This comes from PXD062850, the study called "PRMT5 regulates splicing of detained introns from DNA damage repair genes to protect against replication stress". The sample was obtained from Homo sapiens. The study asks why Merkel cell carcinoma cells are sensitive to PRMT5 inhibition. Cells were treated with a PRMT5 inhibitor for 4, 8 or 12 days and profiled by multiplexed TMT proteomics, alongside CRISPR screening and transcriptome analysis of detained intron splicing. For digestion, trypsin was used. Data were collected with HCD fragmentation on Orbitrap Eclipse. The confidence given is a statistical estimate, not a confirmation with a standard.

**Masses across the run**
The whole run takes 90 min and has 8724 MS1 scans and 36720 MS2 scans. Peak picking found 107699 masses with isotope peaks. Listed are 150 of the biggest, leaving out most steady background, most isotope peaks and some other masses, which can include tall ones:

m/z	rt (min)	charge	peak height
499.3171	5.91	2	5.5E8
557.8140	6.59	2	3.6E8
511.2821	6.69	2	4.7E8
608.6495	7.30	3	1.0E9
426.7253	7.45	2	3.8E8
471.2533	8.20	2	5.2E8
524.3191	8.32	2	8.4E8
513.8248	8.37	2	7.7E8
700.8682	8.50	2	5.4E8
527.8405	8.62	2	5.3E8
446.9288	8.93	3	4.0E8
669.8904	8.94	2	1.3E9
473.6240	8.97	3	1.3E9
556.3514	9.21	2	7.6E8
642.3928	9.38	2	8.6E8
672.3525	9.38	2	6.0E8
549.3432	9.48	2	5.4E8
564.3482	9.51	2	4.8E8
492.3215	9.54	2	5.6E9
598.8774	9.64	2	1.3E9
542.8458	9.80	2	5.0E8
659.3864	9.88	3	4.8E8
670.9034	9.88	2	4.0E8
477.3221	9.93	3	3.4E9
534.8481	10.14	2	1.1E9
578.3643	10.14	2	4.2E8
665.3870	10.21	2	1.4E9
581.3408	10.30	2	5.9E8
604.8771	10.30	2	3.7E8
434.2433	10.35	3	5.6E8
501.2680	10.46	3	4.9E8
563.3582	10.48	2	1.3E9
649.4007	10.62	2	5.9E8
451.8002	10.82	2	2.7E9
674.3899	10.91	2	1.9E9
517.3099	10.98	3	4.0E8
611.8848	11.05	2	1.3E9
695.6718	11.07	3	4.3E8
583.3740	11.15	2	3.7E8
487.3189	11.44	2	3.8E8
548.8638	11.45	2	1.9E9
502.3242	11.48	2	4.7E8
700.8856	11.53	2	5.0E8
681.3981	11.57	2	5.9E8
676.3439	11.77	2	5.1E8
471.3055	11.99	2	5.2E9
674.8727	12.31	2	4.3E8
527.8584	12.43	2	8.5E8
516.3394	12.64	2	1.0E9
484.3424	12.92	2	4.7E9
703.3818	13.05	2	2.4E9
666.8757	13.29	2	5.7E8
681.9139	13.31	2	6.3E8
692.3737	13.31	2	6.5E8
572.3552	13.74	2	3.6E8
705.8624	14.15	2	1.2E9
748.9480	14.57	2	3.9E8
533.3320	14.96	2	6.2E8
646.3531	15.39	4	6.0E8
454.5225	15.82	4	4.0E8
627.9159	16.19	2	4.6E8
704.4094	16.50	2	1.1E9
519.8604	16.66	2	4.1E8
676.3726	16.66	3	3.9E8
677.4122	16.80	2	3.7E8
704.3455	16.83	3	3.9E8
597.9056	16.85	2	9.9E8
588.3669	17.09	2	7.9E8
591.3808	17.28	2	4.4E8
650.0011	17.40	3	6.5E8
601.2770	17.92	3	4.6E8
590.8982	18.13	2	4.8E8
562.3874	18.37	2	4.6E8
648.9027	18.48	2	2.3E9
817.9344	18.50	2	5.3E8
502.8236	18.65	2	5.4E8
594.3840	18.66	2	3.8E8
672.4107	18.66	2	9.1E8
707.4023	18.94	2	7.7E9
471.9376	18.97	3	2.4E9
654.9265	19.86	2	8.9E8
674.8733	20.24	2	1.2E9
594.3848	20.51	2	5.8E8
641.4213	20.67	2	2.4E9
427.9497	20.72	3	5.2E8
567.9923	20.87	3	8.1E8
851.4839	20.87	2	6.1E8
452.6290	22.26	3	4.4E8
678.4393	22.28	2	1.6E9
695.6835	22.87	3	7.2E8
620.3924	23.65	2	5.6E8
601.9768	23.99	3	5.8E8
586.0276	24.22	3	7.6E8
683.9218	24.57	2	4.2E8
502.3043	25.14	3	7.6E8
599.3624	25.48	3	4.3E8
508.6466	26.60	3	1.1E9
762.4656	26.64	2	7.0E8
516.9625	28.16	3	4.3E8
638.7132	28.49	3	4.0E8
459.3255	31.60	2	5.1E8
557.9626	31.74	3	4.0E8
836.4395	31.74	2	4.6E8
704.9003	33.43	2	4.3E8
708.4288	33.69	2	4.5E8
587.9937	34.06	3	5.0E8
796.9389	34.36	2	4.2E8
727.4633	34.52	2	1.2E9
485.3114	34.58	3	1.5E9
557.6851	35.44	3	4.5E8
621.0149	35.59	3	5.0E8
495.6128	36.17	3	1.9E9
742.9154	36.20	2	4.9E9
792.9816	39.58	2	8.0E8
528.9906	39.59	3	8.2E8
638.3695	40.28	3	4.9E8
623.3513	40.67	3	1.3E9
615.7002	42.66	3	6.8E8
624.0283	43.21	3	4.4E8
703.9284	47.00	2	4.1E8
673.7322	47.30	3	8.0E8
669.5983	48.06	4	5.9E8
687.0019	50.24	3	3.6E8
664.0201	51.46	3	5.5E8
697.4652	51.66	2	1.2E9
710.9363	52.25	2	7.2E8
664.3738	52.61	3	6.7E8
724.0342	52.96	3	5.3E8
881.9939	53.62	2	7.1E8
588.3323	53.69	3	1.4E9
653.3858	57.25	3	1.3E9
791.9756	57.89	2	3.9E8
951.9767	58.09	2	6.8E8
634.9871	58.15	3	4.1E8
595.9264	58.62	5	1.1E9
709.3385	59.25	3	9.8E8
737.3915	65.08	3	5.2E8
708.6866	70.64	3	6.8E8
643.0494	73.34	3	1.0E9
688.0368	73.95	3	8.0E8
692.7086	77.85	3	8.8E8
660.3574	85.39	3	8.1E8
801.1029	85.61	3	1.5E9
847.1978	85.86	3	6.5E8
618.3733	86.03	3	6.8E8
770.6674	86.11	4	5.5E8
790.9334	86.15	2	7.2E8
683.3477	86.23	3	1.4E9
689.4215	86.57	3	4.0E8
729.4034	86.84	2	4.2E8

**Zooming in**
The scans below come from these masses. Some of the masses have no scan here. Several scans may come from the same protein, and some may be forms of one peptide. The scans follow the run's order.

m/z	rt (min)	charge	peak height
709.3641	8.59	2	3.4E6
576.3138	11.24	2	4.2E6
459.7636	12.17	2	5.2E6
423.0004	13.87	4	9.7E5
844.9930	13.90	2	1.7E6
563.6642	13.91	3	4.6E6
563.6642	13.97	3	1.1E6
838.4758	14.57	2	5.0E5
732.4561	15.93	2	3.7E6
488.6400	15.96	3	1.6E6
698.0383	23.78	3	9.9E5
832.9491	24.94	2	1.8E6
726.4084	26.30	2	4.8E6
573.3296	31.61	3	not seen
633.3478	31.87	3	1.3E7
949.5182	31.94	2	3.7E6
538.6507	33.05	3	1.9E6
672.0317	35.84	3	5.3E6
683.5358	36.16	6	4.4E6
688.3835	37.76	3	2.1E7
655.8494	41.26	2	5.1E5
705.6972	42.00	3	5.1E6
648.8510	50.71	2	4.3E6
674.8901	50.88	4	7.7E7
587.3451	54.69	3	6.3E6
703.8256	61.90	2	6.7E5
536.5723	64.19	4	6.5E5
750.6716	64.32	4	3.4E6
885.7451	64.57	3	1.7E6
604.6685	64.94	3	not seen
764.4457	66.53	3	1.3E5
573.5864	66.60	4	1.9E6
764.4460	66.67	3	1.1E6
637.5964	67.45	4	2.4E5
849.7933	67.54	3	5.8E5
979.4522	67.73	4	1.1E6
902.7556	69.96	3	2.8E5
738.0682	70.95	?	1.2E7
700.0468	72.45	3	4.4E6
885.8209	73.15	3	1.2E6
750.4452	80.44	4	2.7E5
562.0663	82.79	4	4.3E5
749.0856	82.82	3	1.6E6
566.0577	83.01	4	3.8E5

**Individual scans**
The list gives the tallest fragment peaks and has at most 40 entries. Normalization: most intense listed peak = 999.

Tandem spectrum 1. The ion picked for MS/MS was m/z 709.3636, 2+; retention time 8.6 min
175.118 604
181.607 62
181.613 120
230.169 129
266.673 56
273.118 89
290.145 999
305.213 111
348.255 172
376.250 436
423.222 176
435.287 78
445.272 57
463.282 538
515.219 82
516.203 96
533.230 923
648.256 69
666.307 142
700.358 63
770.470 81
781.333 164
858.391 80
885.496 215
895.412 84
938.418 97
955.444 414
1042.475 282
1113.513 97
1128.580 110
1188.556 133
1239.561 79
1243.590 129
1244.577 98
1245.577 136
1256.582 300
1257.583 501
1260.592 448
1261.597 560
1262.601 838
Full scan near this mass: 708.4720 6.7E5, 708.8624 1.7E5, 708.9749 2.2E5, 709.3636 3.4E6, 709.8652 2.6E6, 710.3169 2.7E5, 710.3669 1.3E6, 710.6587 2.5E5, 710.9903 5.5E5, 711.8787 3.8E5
Peak annotations:
175.118 → y(1)
273.118 → y(2)-NH3
290.145 → y(2)
305.213 → whole tag
348.255 → a(1)
376.250 → b(1)
423.222 → internal PPLD
435.287 → a(2)
445.272 → b(2)-H2O
463.282 → b(2)
515.219 → y(4)-H2O
516.203 → y(4)-NH3
533.230 → y(4)
648.256 → y(5)
666.307 → internal PPLDQD
700.358 → p-H2O²⁺
770.470 → b(5)
858.391 → y(7)
885.496 → b(6)
938.418 → y(8)-NH3
955.444 → y(8)
1042.475 → y(9)
1128.580 → b(8)
Leading candidate: [+304.2071]-ASPPLDQDDR (0.99)

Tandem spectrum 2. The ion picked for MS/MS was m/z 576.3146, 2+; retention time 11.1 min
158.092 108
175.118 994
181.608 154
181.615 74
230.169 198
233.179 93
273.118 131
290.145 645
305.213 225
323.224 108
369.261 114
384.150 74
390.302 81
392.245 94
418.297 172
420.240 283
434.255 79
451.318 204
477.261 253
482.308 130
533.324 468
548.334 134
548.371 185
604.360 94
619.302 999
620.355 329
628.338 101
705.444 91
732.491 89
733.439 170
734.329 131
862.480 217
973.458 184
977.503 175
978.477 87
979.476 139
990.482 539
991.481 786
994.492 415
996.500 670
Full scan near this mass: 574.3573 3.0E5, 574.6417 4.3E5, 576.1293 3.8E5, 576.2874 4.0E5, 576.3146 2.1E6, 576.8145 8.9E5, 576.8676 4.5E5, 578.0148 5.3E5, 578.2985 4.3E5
Peak annotations:
158.092 → y(1)-NH3
175.118 → y(1)
273.118 → y(2)-NH3
290.145 → y(2)
305.213 → whole tag
390.302 → a(1)
418.297 → b(1)
533.324 → b(2)
619.302 → y(5)
620.355 → b(3)
705.444 → a(4)
733.439 → b(4)
734.329 → y(6)
862.480 → b(5)
977.503 → b(6)
Leading candidate: [+304.2071]-IDSIEDR (0.98)

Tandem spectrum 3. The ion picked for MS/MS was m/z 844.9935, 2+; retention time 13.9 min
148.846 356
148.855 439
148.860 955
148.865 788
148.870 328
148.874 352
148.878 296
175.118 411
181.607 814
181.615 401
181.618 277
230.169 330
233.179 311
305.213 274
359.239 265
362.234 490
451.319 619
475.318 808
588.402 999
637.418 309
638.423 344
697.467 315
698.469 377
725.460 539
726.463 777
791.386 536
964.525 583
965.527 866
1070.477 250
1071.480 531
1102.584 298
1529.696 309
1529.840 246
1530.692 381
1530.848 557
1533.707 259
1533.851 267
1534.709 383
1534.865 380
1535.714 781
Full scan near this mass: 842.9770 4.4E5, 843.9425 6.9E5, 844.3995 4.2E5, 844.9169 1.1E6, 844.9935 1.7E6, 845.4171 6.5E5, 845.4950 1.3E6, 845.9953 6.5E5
Peak annotations:
305.213 → whole tag
362.234 → b(1)
451.319 → y(1)
475.318 → b(2)
588.402 → b(3)
637.418 → y(3)
697.467 → a(4)
725.460 → b(4)
964.525 → y(6)
Leading candidate: [+304.2071]-GLIHPDDSVK[+304.2071] (0.99)

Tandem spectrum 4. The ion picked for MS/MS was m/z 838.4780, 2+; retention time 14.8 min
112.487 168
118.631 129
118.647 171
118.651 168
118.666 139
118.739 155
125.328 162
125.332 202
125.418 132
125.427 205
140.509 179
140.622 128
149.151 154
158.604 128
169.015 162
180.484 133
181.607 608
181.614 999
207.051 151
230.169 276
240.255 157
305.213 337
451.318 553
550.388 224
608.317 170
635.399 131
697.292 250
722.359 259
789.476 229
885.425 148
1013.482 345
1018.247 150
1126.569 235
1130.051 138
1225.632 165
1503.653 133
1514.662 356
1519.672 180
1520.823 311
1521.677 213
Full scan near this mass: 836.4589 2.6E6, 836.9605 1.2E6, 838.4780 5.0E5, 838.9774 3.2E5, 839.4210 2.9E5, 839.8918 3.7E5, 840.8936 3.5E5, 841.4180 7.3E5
Peak annotations:
305.213 → whole tag
451.318 → y(1)
550.388 → y(2)
608.317 → b(3)
722.359 → b(4)
885.425 → b(5)
1013.482 → b(6)
1126.569 → b(7)
1225.632 → b(8)
Leading candidate: [+304.2071]-SSENYQIVK[+304.2071] (0.99)

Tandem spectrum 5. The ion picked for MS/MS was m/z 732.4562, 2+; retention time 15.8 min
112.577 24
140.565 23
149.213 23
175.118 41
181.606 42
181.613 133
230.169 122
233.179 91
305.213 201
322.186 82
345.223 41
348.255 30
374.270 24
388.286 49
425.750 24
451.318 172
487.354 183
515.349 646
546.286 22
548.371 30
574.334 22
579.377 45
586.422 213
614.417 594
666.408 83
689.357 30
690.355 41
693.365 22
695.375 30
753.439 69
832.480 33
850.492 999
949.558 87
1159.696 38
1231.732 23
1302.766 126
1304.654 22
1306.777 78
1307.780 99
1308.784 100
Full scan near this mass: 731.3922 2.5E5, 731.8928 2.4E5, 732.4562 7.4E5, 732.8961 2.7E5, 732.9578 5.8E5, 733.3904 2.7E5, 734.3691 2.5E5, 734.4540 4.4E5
Peak annotations:
305.213 → whole tag
374.270 → a(1)
425.750 → y(5)²⁺
451.318 → y(1)
487.354 → a(2)
515.349 → b(2)
579.377 → y(2)
586.422 → a(3)
614.417 → b(3)
666.408 → y(3)
753.439 → y(4)
832.480 → y(5)-H2O
850.492 → y(5)
949.558 → y(6)
Leading candidate: [+304.2071]-PLVPSSQK[+304.2071] (0.99)

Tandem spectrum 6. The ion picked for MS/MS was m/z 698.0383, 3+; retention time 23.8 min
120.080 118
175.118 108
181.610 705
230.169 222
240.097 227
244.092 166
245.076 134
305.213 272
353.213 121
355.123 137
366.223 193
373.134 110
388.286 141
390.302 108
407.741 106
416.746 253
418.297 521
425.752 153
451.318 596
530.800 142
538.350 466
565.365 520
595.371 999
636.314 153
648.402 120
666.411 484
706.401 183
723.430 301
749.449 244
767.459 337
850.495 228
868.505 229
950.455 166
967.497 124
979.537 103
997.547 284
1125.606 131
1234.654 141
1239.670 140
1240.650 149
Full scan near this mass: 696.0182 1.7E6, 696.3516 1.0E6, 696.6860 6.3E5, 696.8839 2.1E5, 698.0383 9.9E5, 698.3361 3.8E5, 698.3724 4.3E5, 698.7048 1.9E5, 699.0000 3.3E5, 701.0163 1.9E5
Peak annotations:
120.080 → immonium F
244.092 → internal QD
245.076 → internal DE
305.213 → whole tag
353.213 → y(4)-H2O²⁺
355.123 → internal EQD-H2O
373.134 → internal EQD
390.302 → a(1)
418.297 → b(1)
451.318 → y(1)
538.350 → y(2)
565.365 → b(2)
595.371 → y(3)
648.402 → b(3)-H2O
666.411 → b(3)
706.401 → y(4)-NH3
723.430 → y(4)
749.449 → b(4)-H2O
767.459 → b(4)
850.495 → b(5)-H2O
868.505 → b(5)
967.497 → y(6)
979.537 → b(6)-H2O
997.547 → b(6)
1125.606 → b(7)
Leading candidate: [+304.2071]-LFTTTEQDEQGSK[+304.2071] (0.99)

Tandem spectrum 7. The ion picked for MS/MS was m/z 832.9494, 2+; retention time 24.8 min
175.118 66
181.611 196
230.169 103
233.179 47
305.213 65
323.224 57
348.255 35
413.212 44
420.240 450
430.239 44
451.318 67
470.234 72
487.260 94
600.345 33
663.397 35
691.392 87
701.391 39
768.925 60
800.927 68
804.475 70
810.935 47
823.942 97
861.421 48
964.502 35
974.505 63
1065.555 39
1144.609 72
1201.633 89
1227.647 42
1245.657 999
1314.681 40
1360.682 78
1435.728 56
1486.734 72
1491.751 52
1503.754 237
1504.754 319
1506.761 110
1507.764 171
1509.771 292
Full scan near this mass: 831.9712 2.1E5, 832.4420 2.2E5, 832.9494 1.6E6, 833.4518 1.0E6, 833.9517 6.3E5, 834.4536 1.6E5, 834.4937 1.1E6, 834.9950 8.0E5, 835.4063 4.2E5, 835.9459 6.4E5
Peak annotations:
175.118 → y(1)
305.213 → whole tag
413.212 → y(4)-NH3
420.240 → b(1)
430.239 → y(4)
470.234 → y(5)-NH3
487.260 → y(5)
600.345 → y(6)
663.397 → a(4)
691.392 → b(4)
701.391 → y(7)
804.475 → b(5)
823.942 → p-H2O²⁺
861.421 → y(8)
964.502 → b(6)
974.505 → y(9)
1065.555 → b(7)
1144.609 → y(11)
1227.647 → y(12)-H2O
1245.657 → y(12)
Leading candidate: [+304.2071]-N[+0.9840]TGIIC[+57.0215]TIGPASR (0.99)

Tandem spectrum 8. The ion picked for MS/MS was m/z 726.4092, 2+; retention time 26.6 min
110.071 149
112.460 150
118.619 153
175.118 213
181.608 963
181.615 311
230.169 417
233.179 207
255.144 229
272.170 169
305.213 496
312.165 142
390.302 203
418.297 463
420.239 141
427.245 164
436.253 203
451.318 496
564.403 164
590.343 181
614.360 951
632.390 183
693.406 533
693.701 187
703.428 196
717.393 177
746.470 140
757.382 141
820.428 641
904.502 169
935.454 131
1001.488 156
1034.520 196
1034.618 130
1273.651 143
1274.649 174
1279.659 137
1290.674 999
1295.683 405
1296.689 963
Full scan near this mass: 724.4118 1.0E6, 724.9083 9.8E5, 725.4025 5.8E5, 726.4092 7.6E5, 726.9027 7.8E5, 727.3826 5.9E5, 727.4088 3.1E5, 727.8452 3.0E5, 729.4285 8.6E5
Peak annotations:
175.118 → y(1)
255.144 → y(2)-NH3
272.170 → y(2)
305.213 → whole tag
390.302 → a(1)
418.297 → b(1)
632.390 → b(3)
820.428 → y(8)
904.502 → b(7)
935.454 → y(9)
1034.520 → y(10)
Leading candidate: [+304.2071]-LVDSGGAYLPR (0.99)

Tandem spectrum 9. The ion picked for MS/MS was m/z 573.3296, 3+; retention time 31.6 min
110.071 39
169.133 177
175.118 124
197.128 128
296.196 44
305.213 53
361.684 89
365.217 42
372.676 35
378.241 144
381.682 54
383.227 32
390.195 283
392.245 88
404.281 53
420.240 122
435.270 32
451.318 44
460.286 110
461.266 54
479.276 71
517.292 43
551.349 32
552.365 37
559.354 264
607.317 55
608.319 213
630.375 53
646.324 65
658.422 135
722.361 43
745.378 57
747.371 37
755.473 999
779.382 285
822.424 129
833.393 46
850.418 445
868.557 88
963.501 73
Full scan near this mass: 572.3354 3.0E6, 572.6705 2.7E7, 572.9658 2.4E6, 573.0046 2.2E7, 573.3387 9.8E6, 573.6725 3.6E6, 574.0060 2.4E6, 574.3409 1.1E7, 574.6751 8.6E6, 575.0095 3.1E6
Peak annotations:
169.133 → internal PV-CO
175.118 → y(1)
197.128 → internal PV
296.196 → internal PVV
305.213 → whole tag
378.241 → y(7)²⁺
383.227 → internal PVVS
392.245 → b(1)
460.286 → y(4)
461.266 → b(2)-H2O
479.276 → b(2)
559.354 → y(5)
608.319 → b(3)
658.422 → y(6)
722.361 → b(4)
755.473 → y(7)
779.382 → b(5)
822.424 → a(6)
833.393 → b(6)-NH3
850.418 → b(6)
868.557 → y(8)
963.501 → b(7)
Leading candidate: [+304.2071]-SSENGALPVVSVVR (0.99)

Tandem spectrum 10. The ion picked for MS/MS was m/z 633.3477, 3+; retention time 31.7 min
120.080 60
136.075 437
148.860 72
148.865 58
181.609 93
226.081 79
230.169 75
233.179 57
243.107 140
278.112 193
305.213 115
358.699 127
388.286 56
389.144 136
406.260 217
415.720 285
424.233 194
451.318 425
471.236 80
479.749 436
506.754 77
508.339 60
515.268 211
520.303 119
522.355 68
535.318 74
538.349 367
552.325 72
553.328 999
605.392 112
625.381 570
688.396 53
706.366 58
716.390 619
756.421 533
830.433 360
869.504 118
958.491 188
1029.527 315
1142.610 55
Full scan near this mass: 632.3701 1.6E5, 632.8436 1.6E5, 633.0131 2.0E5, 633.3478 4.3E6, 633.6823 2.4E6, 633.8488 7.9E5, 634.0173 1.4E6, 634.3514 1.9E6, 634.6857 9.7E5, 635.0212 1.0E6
Peak annotations:
120.080 → immonium F
136.075 → immonium Y
243.107 → internal NQ
278.112 → internal YN
305.213 → whole tag
406.260 → b(1)
451.318 → y(1)
535.318 → b(2)-H2O
538.349 → y(2)
553.328 → b(2)
625.381 → y(3)
688.396 → a(3)
716.390 → b(3)
756.421 → y(4)
830.433 → b(4)
869.504 → y(5)
958.491 → b(5)
1029.527 → b(6)
1142.610 → b(7)
Leading candidate: [+304.2071]-TFYNQAIMSSK[+304.2071] (0.99)

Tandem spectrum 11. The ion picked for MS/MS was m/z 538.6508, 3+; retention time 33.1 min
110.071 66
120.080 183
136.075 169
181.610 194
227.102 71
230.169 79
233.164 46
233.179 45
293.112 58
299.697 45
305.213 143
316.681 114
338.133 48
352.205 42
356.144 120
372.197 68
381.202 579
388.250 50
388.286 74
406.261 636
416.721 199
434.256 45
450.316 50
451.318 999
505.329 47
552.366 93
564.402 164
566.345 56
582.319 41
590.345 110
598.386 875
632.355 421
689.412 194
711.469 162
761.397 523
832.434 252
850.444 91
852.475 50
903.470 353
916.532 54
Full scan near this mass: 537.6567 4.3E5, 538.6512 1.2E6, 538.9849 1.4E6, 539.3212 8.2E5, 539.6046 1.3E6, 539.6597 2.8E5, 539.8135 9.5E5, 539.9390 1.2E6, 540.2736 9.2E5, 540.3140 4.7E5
Peak annotations:
120.080 → immonium F
227.102 → internal PE
299.697 → y(2)²⁺
305.213 → whole tag
338.133 → internal PEE-H2O
356.144 → internal PEE
406.261 → b(1)
451.318 → y(1)
598.386 → y(2)
632.355 → b(3)
711.469 → y(3)
761.397 → b(4)
832.434 → b(5)
903.470 → b(6)
Leading candidate: [+304.2071]-TPEEAALFK[+304.2071] (0.99)

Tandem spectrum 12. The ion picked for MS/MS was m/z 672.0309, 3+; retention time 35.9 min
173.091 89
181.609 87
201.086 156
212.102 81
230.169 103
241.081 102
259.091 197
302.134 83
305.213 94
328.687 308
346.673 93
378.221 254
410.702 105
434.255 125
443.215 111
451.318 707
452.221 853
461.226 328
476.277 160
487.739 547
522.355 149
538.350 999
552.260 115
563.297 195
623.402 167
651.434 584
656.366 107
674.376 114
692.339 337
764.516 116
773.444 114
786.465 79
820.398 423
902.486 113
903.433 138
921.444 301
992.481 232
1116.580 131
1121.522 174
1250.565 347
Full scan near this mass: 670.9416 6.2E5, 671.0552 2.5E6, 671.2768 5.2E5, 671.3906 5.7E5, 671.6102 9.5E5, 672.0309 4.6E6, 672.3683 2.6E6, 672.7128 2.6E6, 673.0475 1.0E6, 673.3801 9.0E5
Peak annotations:
173.091 → internal TA
201.086 → internal AE
241.081 → internal EE-H2O
259.091 → internal EE
302.134 → internal TAE
305.213 → whole tag
434.255 → b(1)
443.215 → internal AEEI
451.318 → y(1)
538.350 → y(2)
563.297 → b(2)
651.434 → y(3)
692.339 → b(3)
764.516 → y(4)
820.398 → b(4)
903.433 → b(5)-H2O
921.444 → b(5)
992.481 → b(6)
1121.522 → b(7)
1250.565 → b(8)
Leading candidate: [+304.2071]-EEEQTAEEILSK[+304.2071] (0.99)

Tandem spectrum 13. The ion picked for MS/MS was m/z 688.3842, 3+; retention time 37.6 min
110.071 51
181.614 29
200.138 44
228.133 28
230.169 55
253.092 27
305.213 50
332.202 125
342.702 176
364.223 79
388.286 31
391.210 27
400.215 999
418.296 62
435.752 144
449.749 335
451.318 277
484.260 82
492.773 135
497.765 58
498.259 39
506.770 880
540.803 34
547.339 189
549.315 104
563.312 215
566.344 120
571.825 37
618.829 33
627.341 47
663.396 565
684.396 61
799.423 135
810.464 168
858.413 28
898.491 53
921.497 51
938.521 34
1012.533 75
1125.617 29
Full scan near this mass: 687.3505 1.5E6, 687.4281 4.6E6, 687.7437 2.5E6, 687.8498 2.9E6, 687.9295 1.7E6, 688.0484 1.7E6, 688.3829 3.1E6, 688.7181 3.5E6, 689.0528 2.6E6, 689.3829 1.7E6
Peak annotations:
110.071 → immonium H
200.138 → internal NI-CO
228.133 → internal NI
253.092 → internal HD
305.213 → whole tag
332.202 → y(3)²⁺
342.702 → b(3)²⁺
391.210 → b(4)-H2O²⁺
400.215 → b(4)²⁺
418.296 → b(1)
449.749 → b(5)²⁺
451.318 → y(1)
497.765 → b(6)-H2O²⁺
498.259 → b(6)-NH3²⁺
506.770 → b(6)²⁺
547.339 → b(2)
549.315 → y(2)-NH3
563.312 → b(7)²⁺
566.344 → y(2)
618.829 → b(8)-NH3²⁺
627.341 → b(8)²⁺
663.396 → y(3)
684.396 → b(3)
799.423 → b(4)
810.464 → y(4)
898.491 → b(5)
921.497 → y(5)-NH3
938.521 → y(5)
1012.533 → b(6)
1125.617 → b(7)
Leading candidate: [+304.2071]-LEHDVNIQFPDK[+304.2071] (0.99)

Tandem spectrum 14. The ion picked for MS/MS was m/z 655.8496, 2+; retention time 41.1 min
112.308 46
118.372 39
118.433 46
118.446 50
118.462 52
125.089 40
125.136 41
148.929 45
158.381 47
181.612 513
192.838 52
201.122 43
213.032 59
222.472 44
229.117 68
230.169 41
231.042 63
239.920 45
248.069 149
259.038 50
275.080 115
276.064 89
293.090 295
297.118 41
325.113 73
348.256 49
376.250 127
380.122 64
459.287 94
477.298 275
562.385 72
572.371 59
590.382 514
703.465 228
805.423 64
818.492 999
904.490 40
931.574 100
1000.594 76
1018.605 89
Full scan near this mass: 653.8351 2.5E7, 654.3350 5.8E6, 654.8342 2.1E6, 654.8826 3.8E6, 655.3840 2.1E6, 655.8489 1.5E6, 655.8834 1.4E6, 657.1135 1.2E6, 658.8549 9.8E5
Peak annotations:
201.122 → internal LS
229.117 → internal LD
248.069 → internal SC[+57.0215]
275.080 → y(2)-H2O
276.064 → y(2)-NH3
293.090 → y(2)
348.256 → a(1)
376.250 → b(1)
380.122 → y(3)
459.287 → b(2)-H2O
477.298 → b(2)
562.385 → a(3)
572.371 → b(3)-H2O
590.382 → b(3)
703.465 → b(4)
818.492 → b(5)
931.574 → b(6)
1000.594 → b(7)-H2O
1018.605 → b(7)
Leading candidate: [+304.2071]-ATILDLSC[+57.0215]N (0.99)

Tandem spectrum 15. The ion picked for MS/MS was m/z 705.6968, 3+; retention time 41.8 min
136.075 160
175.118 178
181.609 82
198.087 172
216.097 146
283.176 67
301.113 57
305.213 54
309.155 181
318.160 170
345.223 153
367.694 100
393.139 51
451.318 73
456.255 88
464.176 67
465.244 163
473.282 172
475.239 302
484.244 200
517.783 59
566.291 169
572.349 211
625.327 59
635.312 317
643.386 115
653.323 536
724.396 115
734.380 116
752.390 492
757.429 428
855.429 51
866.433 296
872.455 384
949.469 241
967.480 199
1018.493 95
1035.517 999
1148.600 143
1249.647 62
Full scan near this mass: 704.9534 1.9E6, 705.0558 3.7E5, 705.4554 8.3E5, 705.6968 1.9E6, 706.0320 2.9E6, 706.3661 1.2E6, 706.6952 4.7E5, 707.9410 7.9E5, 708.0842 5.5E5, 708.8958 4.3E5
Peak annotations:
136.075 → immonium Y
175.118 → y(1)
198.087 → internal NT-H2O
216.097 → internal NT
301.113 → internal DNA
305.213 → whole tag
345.223 → y(3)
393.139 → internal YDN
456.255 → y(4)-NH3
464.176 → internal YDNA
465.244 → b(1)
473.282 → y(4)
566.291 → b(2)
572.349 → y(5)
625.327 → y(11)²⁺
635.312 → b(3)-H2O
643.386 → y(6)
653.323 → b(3)
724.396 → a(4)
734.380 → b(4)-H2O
752.390 → b(4)
757.429 → y(7)
855.429 → y(8)-NH3
866.433 → b(5)
872.455 → y(8)
949.469 → b(6)-H2O
967.480 → b(6)
1018.493 → y(9)-NH3
1035.517 → y(9)
1148.600 → y(10)
1249.647 → y(11)
Leading candidate: [+304.2071]-C[+57.0215]TSVNTIYDNAVQGLR (0.99)

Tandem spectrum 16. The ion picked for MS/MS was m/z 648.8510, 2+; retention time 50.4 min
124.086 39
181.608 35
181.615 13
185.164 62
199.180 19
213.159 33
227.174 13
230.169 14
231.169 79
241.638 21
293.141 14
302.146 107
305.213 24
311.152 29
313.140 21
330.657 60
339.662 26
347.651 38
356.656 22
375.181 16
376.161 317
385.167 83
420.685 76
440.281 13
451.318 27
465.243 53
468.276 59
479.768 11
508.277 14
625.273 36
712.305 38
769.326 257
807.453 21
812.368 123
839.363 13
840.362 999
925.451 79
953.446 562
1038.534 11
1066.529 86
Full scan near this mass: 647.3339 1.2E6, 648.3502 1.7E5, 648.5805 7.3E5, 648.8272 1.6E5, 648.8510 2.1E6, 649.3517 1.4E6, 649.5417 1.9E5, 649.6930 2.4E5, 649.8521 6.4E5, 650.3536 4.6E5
Peak annotations:
199.180 → internal II-CO
213.159 → y(2)-H2O
227.174 → internal II
231.169 → y(2)
305.213 → whole tag
465.243 → b(1)
625.273 → b(2)
712.305 → b(3)
769.326 → b(4)
812.368 → a(5)
840.362 → b(5)
925.451 → a(6)
953.446 → b(6)
1038.534 → a(7)
1066.529 → b(7)
Leading candidate: [+304.2071]-C[+57.0215]C[+57.0215]SGAIIVL (0.99)

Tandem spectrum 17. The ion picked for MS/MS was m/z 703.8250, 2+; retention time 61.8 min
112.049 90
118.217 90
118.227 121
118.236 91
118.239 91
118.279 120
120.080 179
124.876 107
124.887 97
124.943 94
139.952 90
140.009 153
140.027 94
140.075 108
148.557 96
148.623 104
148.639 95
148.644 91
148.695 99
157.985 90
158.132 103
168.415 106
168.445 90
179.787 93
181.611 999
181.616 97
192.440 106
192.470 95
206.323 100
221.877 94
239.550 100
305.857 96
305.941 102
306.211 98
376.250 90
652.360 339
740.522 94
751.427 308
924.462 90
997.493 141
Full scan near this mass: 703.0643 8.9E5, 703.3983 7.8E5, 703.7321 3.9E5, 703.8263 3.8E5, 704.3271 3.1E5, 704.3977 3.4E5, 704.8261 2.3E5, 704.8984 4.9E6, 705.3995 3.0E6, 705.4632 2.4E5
Peak annotations:
120.080 → immonium F
376.250 → b(1)
652.360 → b(3)
751.427 → b(4)
997.493 → b(6)
Leading candidate: [+304.2071]-AFEVMDEFD (0.95)

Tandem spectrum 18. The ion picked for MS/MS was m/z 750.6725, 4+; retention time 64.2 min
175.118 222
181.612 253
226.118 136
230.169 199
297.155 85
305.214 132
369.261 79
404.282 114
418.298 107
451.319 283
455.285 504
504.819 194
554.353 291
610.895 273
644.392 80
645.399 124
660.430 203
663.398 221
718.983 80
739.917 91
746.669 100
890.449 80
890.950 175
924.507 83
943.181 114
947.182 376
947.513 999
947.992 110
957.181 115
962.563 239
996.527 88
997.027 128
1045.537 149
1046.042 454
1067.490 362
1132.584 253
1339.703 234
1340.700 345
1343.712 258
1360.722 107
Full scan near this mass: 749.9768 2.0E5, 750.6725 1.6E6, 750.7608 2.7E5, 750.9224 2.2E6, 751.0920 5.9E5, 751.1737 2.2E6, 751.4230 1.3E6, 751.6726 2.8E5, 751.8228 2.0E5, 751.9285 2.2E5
Peak annotations:
175.118 → y(1)
305.214 → whole tag
369.261 → b(1)²⁺
455.285 → b(3)²⁺
504.819 → b(4)²⁺
554.353 → b(5)²⁺
610.895 → b(6)²⁺
660.430 → b(7)²⁺
890.449 → y(16)²⁺
996.527 → y(18)²⁺
997.027 → y(18)²⁺+i
1067.490 → y(10)
Leading candidate: [+304.2071]-K[+304.2071]GDVVIVLTGWRPGSGFTNTMR (0.90)

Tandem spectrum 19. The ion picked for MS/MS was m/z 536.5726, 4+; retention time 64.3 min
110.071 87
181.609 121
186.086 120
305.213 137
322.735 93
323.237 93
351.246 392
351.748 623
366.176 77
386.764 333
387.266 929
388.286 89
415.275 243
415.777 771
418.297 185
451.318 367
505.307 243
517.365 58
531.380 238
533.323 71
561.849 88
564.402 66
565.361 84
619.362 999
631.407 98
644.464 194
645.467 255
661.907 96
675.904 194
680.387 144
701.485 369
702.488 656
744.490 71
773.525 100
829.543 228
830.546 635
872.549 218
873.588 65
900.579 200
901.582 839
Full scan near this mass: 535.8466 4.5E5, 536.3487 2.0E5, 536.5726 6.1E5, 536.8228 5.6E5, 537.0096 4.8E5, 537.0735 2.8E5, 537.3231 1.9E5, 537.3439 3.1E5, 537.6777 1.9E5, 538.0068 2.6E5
Peak annotations:
110.071 → immonium H
305.213 → whole tag
366.176 → internal HLD
418.297 → b(1)
451.318 → y(1)
505.307 → b(6)²⁺
517.365 → b(2)
561.849 → b(7)²⁺
565.361 → y(2)
619.362 → b(8)²⁺
631.407 → b(3)
675.904 → b(9)²⁺
680.387 → y(3)
744.490 → b(4)
872.549 → b(5)
Leading candidate: [+304.2071]-LVNLQHLDLLN[+0.9840]NK[+304.2071] (0.80); alternatively [+304.2071]-LVNLQHLDLLNN[+0.9840]K[+304.2071] (0.20)
The peaks do not settle the modification site.

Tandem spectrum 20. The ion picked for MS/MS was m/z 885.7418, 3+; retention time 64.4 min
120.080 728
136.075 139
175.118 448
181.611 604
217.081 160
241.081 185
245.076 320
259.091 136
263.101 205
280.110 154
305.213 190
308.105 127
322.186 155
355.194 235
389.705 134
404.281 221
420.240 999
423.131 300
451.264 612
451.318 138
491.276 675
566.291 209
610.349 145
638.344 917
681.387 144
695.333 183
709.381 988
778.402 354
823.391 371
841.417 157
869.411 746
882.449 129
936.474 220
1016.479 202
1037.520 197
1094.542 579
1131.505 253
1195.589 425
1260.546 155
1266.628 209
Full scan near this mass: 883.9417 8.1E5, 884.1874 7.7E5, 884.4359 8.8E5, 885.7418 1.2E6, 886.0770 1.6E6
Peak annotations:
120.080 → immonium F
136.075 → immonium Y
175.118 → y(1)
217.081 → internal DE-CO
241.081 → internal EE-H2O
245.076 → internal DE
259.091 → internal EE
263.101 → internal FD
280.110 → internal C[+57.0215]F-CO
305.213 → whole tag
308.105 → internal C[+57.0215]F
420.240 → b(1)
423.131 → internal C[+57.0215]FD
451.264 → y(3)
491.276 → b(2)
566.291 → y(4)
610.349 → a(3)
638.344 → b(3)
681.387 → a(4)
695.333 → y(5)
709.381 → b(4)
823.391 → y(6)
841.417 → a(5)
869.411 → b(5)
936.474 → y(7)
1016.479 → b(6)
1037.520 → y(8)
1094.542 → y(9)
1131.505 → b(7)
1195.589 → y(10)
1260.546 → b(8)
1266.628 → y(11)
Leading candidate: [+304.2071]-N[+0.9840]AFAC[+57.0215]FDEEATGTIQEDYLR (0.99)

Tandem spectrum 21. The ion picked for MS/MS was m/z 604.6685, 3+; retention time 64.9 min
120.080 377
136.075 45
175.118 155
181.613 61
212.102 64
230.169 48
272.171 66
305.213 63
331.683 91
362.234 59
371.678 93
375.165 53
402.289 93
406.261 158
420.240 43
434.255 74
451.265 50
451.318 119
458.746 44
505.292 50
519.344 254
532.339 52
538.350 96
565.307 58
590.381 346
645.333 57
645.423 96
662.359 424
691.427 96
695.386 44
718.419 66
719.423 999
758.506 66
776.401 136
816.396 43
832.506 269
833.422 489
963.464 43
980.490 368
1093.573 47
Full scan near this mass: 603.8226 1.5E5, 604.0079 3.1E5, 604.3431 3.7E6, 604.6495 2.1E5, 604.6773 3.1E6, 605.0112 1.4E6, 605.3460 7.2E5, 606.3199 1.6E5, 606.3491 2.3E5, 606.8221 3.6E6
Peak annotations:
120.080 → immonium F
136.075 → immonium Y
175.118 → y(1)
212.102 → internal NP
305.213 → whole tag
331.683 → y(5)²⁺
375.165 → internal PNY
406.261 → b(1)
451.265 → y(3)
519.344 → b(2)
565.307 → y(4)
590.381 → b(3)
645.333 → y(5)-NH3
662.359 → y(5)
691.427 → a(4)
719.423 → b(4)
776.401 → y(6)
816.396 → y(7)-NH3
832.506 → b(5)
833.422 → y(7)
963.464 → y(8)-NH3
980.490 → y(8)
1093.573 → y(9)
Leading candidate: [+304.2071]-TIAEIFGNPNYLR (0.99)

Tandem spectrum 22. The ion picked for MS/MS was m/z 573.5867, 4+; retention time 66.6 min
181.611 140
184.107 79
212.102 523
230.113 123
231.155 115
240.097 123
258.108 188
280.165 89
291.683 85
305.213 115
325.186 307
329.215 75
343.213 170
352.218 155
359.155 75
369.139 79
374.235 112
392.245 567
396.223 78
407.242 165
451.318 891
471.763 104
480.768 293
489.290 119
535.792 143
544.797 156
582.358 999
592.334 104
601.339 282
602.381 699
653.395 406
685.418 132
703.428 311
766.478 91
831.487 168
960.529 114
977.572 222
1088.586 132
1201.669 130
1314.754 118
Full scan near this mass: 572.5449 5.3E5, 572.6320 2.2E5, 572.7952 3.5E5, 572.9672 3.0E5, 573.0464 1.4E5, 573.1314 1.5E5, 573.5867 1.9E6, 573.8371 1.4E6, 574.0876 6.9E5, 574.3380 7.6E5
Peak annotations:
184.107 → internal PN-CO
212.102 → internal PN
230.113 → internal TQ
240.097 → internal QE-H2O
258.108 → internal QE
291.683 → y(2)²⁺
305.213 → whole tag
325.186 → internal IPN
359.155 → internal TQE
392.245 → b(1)
396.223 → internal PNLA
451.318 → y(1)
582.358 → y(2)
602.381 → b(3)
653.395 → y(3)
685.418 → b(4)-H2O
703.428 → b(4)
766.478 → y(4)
831.487 → b(5)
960.529 → b(6)
977.572 → y(6)
1088.586 → b(7)
1201.669 → b(8)
1314.754 → b(9)
Leading candidate: [+304.2071]-SPLTQEQLIPNLAMK[+304.2071] (0.99)

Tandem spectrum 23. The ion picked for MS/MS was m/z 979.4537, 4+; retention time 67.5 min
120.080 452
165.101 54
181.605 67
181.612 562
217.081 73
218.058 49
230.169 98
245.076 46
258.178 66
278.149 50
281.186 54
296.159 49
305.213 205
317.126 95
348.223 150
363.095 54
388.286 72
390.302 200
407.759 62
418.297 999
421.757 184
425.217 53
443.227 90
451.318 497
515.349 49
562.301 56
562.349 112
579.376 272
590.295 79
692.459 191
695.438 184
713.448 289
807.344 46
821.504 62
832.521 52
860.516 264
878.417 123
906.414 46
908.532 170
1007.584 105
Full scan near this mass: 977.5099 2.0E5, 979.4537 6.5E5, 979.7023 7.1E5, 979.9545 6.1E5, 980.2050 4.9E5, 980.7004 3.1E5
Peak annotations:
120.080 → immonium F
217.081 → internal DT
218.058 → internal C[+57.0215]G
245.076 → internal DE
278.149 → internal PPT-H2O
296.159 → internal PPT
305.213 → whole tag
317.126 → internal C[+57.0215]GV
363.095 → internal C[+57.0215]SD
390.302 → a(1)
418.297 → b(1)
443.227 → internal PPTF
451.318 → y(1)
515.349 → b(2)
562.349 → y(2)-NH3
579.376 → y(2)
590.295 → internal PPTFF
692.459 → y(3)
695.438 → b(4)-H2O
713.448 → b(4)
821.504 → y(4)
832.521 → a(5)
860.516 → b(5)
908.532 → y(5)
1007.584 → b(6)
Leading candidate: [+304.2071]-LPPTFFC[+57.0215]GVC[+57.0215]SDTDEDNGNGEDFQSELQK[+304.2071] (0.90)

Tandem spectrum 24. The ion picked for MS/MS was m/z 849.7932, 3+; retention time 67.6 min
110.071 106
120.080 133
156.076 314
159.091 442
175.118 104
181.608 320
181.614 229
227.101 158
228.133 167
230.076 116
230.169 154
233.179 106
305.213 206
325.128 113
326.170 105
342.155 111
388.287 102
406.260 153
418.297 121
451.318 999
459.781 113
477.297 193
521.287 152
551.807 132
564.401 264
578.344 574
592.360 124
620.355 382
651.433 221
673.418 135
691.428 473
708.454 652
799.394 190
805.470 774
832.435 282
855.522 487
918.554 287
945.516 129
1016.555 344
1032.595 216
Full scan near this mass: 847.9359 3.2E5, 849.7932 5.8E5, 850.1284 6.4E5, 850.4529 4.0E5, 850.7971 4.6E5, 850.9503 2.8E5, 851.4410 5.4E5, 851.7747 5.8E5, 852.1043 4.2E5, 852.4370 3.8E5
Peak annotations:
120.080 → immonium F
159.091 → immonium W
228.133 → internal IN
230.076 → internal ND
305.213 → whole tag
406.260 → b(1)
451.318 → y(1)
477.297 → b(2)
564.401 → y(2)
578.344 → b(3)
651.433 → y(3)
673.418 → b(4)-H2O
691.428 → b(4)
708.454 → y(4)
805.470 → b(5)
855.522 → y(5)
918.554 → b(6)
1032.595 → b(7)
Leading candidate: [+304.2071]-TATINLNSANDSWFGSLK[+304.2071] (0.99)

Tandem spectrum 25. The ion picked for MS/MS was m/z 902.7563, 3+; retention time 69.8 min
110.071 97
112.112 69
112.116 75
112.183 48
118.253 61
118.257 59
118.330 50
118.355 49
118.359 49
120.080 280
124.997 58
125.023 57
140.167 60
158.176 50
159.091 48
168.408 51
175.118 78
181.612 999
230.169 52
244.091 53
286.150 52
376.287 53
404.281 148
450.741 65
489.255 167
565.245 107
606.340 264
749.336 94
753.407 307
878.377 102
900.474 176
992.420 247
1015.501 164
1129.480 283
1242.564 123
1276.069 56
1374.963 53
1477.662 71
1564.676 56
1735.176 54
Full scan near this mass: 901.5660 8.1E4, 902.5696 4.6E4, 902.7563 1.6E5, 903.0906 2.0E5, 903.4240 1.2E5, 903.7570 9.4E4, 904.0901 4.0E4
Peak annotations:
110.071 → immonium H
120.080 → immonium F
159.091 → immonium W
175.118 → y(1)
244.091 → internal DQ
286.150 → y(2)-NH3
376.287 → a(1)
404.281 → b(1)
489.255 → y(3)
565.245 → y(8)²⁺
606.340 → b(3)
749.336 → y(5)
753.407 → b(4)
878.377 → y(6)
900.474 → b(5)
992.420 → y(7)
1015.501 → b(6)
1129.480 → y(8)
1242.564 → y(9)
Leading candidate: [+304.2071]-VSDFFDQSSFLHNEMEWQR (0.99)

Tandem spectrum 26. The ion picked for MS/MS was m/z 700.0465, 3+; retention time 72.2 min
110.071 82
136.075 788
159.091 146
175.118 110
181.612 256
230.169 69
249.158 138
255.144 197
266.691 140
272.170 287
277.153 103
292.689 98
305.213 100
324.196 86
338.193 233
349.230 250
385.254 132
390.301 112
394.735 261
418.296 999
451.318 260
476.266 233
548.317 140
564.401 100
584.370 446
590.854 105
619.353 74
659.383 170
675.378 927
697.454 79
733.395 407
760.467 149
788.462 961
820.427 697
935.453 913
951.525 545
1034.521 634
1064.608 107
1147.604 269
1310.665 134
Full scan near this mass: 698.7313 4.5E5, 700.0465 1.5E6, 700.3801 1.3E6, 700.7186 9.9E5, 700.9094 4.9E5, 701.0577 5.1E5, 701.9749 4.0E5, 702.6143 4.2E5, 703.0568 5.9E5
Against scan 8, the neutral mass is about 646.31 Da heavier. Recurring here: that scan's b(1), y(1), y(2), y(8), y(9) and y(10).
Peak annotations:
136.075 → immonium Y
175.118 → y(1)
249.158 → internal IY-CO
255.144 → y(2)-NH3
272.170 → y(2)
277.153 → internal IY
305.213 → whole tag
385.254 → y(3)
390.301 → a(1)
418.296 → b(1)
548.317 → y(4)
619.353 → y(5)
675.378 → b(3)
733.395 → y(7)
760.467 → a(4)
788.462 → b(4)
820.427 → y(8)
935.453 → y(9)
951.525 → b(5)
1034.521 → y(10)
1064.608 → b(6)
1147.604 → y(11)
1310.665 → y(12)
Leading candidate: [+304.2071]-LPC[+57.0215]IYLVDSGGAYLPR (0.99)

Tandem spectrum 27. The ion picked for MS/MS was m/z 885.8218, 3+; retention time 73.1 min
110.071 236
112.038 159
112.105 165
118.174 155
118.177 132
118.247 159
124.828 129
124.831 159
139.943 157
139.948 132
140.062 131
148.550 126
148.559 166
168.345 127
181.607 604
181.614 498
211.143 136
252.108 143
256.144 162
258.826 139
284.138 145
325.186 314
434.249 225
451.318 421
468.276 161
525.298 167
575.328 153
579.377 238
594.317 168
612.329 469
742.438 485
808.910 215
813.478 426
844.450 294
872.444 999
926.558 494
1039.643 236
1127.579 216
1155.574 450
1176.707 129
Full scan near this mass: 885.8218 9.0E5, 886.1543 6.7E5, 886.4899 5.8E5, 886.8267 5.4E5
Peak annotations:
110.071 → immonium H
211.143 → internal PL
252.108 → internal NH
256.144 → internal PW-CO
284.138 → internal PW
325.186 → internal PLN
451.318 → y(1)
468.276 → b(1)
525.298 → b(2)
575.328 → internal PLNHI
579.377 → y(2)
594.317 → b(3)-H2O
612.329 → b(3)
742.438 → y(3)
808.910 → b(11)²⁺
813.478 → y(4)
844.450 → a(5)
872.444 → b(5)
926.558 → y(5)
1039.643 → y(6)
1127.579 → a(7)
1155.574 → b(7)
1176.707 → y(7)
Leading candidate: [+304.2071]-YGSPYPWPLNHILAYQK[+304.2071] (0.99)

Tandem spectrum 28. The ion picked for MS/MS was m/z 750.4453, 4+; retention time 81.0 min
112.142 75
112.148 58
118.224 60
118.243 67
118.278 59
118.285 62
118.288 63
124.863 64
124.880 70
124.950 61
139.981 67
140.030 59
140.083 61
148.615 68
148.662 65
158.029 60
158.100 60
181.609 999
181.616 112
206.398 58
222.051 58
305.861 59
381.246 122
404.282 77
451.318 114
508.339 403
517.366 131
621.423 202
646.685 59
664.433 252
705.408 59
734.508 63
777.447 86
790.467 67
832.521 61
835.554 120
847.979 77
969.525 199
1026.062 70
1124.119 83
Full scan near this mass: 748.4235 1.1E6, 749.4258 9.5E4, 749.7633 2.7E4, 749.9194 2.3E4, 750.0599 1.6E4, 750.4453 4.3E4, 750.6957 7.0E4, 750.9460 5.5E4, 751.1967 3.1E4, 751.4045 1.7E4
Peak annotations:
404.282 → b(1)
451.318 → y(1)
508.339 → y(2)
517.366 → b(2)
621.423 → y(3)
664.433 → b(3)
734.508 → y(4)
790.467 → b(9)²⁺
832.521 → b(5)
835.554 → y(5)
847.979 → b(10)²⁺
969.525 → b(12)²⁺
1026.062 → b(13)²⁺
1124.119 → b(15)-H2O²⁺
Leading candidate: [+304.2071]-VIFPAAEDK[+304.2071]DQDLITIIGK[+304.2071] (0.99)

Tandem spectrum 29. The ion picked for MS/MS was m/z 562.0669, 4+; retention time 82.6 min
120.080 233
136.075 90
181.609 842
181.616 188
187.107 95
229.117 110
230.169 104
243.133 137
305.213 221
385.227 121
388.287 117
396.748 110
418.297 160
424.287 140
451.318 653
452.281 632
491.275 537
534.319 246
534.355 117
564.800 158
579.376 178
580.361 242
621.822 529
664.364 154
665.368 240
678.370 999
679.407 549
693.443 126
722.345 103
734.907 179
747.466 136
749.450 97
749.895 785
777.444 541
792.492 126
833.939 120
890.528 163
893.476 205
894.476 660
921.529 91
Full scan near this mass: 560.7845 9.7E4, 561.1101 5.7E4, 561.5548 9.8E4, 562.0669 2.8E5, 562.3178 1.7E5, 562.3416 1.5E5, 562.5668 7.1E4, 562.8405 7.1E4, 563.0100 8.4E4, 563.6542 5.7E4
Peak annotations:
120.080 → immonium F
229.117 → internal EV
305.213 → whole tag
424.287 → a(1)
451.318 → y(1)
452.281 → b(1)
564.800 → y(7)²⁺
579.376 → y(2)
621.822 → y(8)²⁺
678.370 → b(3)
734.907 → y(10)²⁺
747.466 → y(4)
749.450 → a(4)
777.444 → b(4)
890.528 → b(5)
Leading candidate: [+304.2071]-FPEVIINFPDPAQK[+304.2071] + a sodium ion in place of a proton (+21.982 Da) (site open) (0.90)

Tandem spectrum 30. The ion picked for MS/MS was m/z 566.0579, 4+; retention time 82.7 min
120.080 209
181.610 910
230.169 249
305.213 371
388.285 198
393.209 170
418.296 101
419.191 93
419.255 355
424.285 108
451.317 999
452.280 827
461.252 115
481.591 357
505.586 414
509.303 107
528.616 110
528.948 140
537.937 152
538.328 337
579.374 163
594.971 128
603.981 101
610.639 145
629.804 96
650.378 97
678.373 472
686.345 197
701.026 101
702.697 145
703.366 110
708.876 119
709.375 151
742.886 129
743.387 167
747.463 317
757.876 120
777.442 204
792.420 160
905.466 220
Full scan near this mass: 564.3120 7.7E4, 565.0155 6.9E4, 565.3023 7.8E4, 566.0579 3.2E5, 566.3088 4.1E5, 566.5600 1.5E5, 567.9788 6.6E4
Against scan 29, this peptide measures about 15.96 Da heavier. The peaks in common include that scan's b(1), b(3), b(4), y(1), y(2) and y(4). Moved by the same mass, divided by the ion's charge: that scan's y(8)²⁺ to 629.804, y(10)²⁺ to 742.886.
Peak annotations:
120.080 → immonium F
305.213 → whole tag
424.285 → a(1)
451.317 → y(1)
452.280 → b(1)
579.374 → y(2)
629.804 → y(8)²⁺
650.378 → a(3)
678.373 → b(3)
686.345 → y(9)²⁺
742.886 → y(10)²⁺
743.387 → y(10)²⁺+i
747.463 → y(4)
777.442 → b(4)
792.420 → y(11)²⁺
905.466 → y(13)²⁺
Leading candidate: [+304.2071]-FPEVIINFPDPAQK[+304.2071] plus a calcium ion in place of two protons (+37.947 Da), site not determined (0.90)

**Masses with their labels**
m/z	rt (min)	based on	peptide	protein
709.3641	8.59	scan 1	[+304.2071]-ASPPLDQDDR	TJP2
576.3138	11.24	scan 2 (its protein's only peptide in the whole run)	[+304.2071]-IDSIEDR	FADD (rests on one peptide)
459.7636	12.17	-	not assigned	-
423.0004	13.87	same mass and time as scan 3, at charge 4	[+304.2071]-GLIHPDDSVK[+304.2071]	PSMD5
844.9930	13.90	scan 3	[+304.2071]-GLIHPDDSVK[+304.2071]	PSMD5
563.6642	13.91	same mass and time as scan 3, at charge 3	[+304.2071]-GLIHPDDSVK[+304.2071]	PSMD5
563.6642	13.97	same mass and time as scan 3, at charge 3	[+304.2071]-GLIHPDDSVK[+304.2071]	PSMD5
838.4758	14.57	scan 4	[+304.2071]-SSENYQIVK[+304.2071]	ITPR3
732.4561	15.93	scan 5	[+304.2071]-PLVPSSQK[+304.2071]	CDC34
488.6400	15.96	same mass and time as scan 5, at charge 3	[+304.2071]-PLVPSSQK[+304.2071]	CDC34
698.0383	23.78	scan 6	[+304.2071]-LFTTTEQDEQGSK[+304.2071]	ITPR3
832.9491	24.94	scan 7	[+304.2071]-N[+0.9840]TGIIC[+57.0215]TIGPASR	PKM
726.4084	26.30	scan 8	[+304.2071]-LVDSGGAYLPR	MCCC2
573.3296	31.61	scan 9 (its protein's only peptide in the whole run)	[+304.2071]-SSENGALPVVSVVR	EXOSC1 (rests on one peptide)
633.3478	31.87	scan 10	[+304.2071]-TFYNQAIMSSK[+304.2071]	MCCC2
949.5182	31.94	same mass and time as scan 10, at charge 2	[+304.2071]-TFYNQAIMSSK[+304.2071]	MCCC2
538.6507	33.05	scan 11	[+304.2071]-TPEEAALFK[+304.2071]	RANBP2
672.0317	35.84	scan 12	[+304.2071]-EEEQTAEEILSK[+304.2071]	ADD2
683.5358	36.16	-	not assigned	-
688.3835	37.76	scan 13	[+304.2071]-LEHDVNIQFPDK[+304.2071]	HDLBP
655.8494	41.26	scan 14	[+304.2071]-ATILDLSC[+57.0215]N	LRRC59
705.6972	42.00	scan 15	[+304.2071]-C[+57.0215]TSVNTIYDNAVQGLR	LRRC59
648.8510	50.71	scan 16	[+304.2071]-C[+57.0215]C[+57.0215]SGAIIVL	PKM
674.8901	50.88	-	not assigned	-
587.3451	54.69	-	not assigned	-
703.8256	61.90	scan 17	[+304.2071]-AFEVMDEFD	TJP2
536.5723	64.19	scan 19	[+304.2071]-LVNLQHLDLLN[+0.9840]NK[+304.2071] (site uncertain)	LRRC59
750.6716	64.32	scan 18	[+304.2071]-K[+304.2071]GDVVIVLTGWRPGSGFTNTMR	PKM
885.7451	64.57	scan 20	[+304.2071]-N[+0.9840]AFAC[+57.0215]FDEEATGTIQEDYLR	MYL12A (or a close relative)
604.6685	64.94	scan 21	[+304.2071]-TIAEIFGNPNYLR	PSMD5
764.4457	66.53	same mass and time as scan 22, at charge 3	[+304.2071]-SPLTQEQLIPNLAMK[+304.2071]	STUB1
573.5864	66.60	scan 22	[+304.2071]-SPLTQEQLIPNLAMK[+304.2071]	STUB1
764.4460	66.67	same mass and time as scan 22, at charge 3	[+304.2071]-SPLTQEQLIPNLAMK[+304.2071]	STUB1
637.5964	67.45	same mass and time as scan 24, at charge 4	[+304.2071]-TATINLNSANDSWFGSLK[+304.2071]	TJP2
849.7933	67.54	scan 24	[+304.2071]-TATINLNSANDSWFGSLK[+304.2071]	TJP2
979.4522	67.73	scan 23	[+304.2071]-LPPTFFC[+57.0215]GVC[+57.0215]SDTDEDNGNGEDFQSELQK[+304.2071]	RANBP2
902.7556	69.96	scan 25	[+304.2071]-VSDFFDQSSFLHNEMEWQR	ITPR3
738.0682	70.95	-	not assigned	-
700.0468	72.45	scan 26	[+304.2071]-LPC[+57.0215]IYLVDSGGAYLPR	MCCC2
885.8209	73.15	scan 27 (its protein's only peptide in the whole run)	[+304.2071]-YGSPYPWPLNHILAYQK[+304.2071]	MTX2 (rests on one peptide)
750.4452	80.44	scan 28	[+304.2071]-VIFPAAEDK[+304.2071]DQDLITIIGK[+304.2071]	HDLBP
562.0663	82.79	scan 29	[+304.2071]-FPEVIINFPDPAQK[+304.2071] + a sodium ion in place of a proton (+21.982 Da) (site open)	HDLBP
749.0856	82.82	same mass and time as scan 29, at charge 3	[+304.2071]-FPEVIINFPDPAQK[+304.2071], carrying a sodium ion in place of a proton (+21.982 Da) at an undetermined site	HDLBP
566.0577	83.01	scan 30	[+304.2071]-FPEVIINFPDPAQK[+304.2071] with a calcium ion in place of two protons (+37.947 Da); the site is not settled	HDLBP

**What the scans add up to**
- Scans 1, 17 and 24: 3 peptides of Tight junction protein 2 (TJP2, Q9UDY2). These scans cover residues 129-147 and 855-872 of its 1190 residues.
- Scans 3 and 21: 2 peptides of 26S proteasome non-ATPase regulatory subunit 5 (PSMD5, Q16401). These scans cover residues 91-100 and 468-480 of its 504 residues.
- Scans 4, 6 and 25: 3 peptides of Inositol 1,4,5-trisphosphate-gated calcium channel ITPR3 (ITPR3, Q14573). These scans cover residues 1165-1173 and 2155-2186 of its 2671 residues.
- Scans 7, 16 and 18: 3 peptides of Pyruvate kinase PKM (PKM, P14618). These scans cover residues 44-56, 423-431 and 505-526 of its 531 residues.
- Scans 8, 10 and 26: 3 peptides of Methylcrotonoyl-CoA carboxylase beta chain, mitochondrial (MCCC2, Q9HCC0). These scans cover residues 165-180 and 194-204 of its 563 residues.
- Scans 11 and 23: 2 peptides of E3 SUMO-protein ligase RanBP2 (RANBP2, P49792). These scans cover residues 1287-1295 and 2731-2759 of its 3224 residues.
- Scans 13, 28, 29 and 30: 3 peptides of Vigilin (HDLBP, Q00341). These scans cover residues 537-550, 761-779 and 1080-1091 of its 1268 residues.
- Scans 14, 15 and 19: 3 peptides of Leucine-rich repeat-containing protein 59 (LRRC59, Q96AG4). These scans cover residues 41-49, 84-96 and 277-292 of its 307 residues.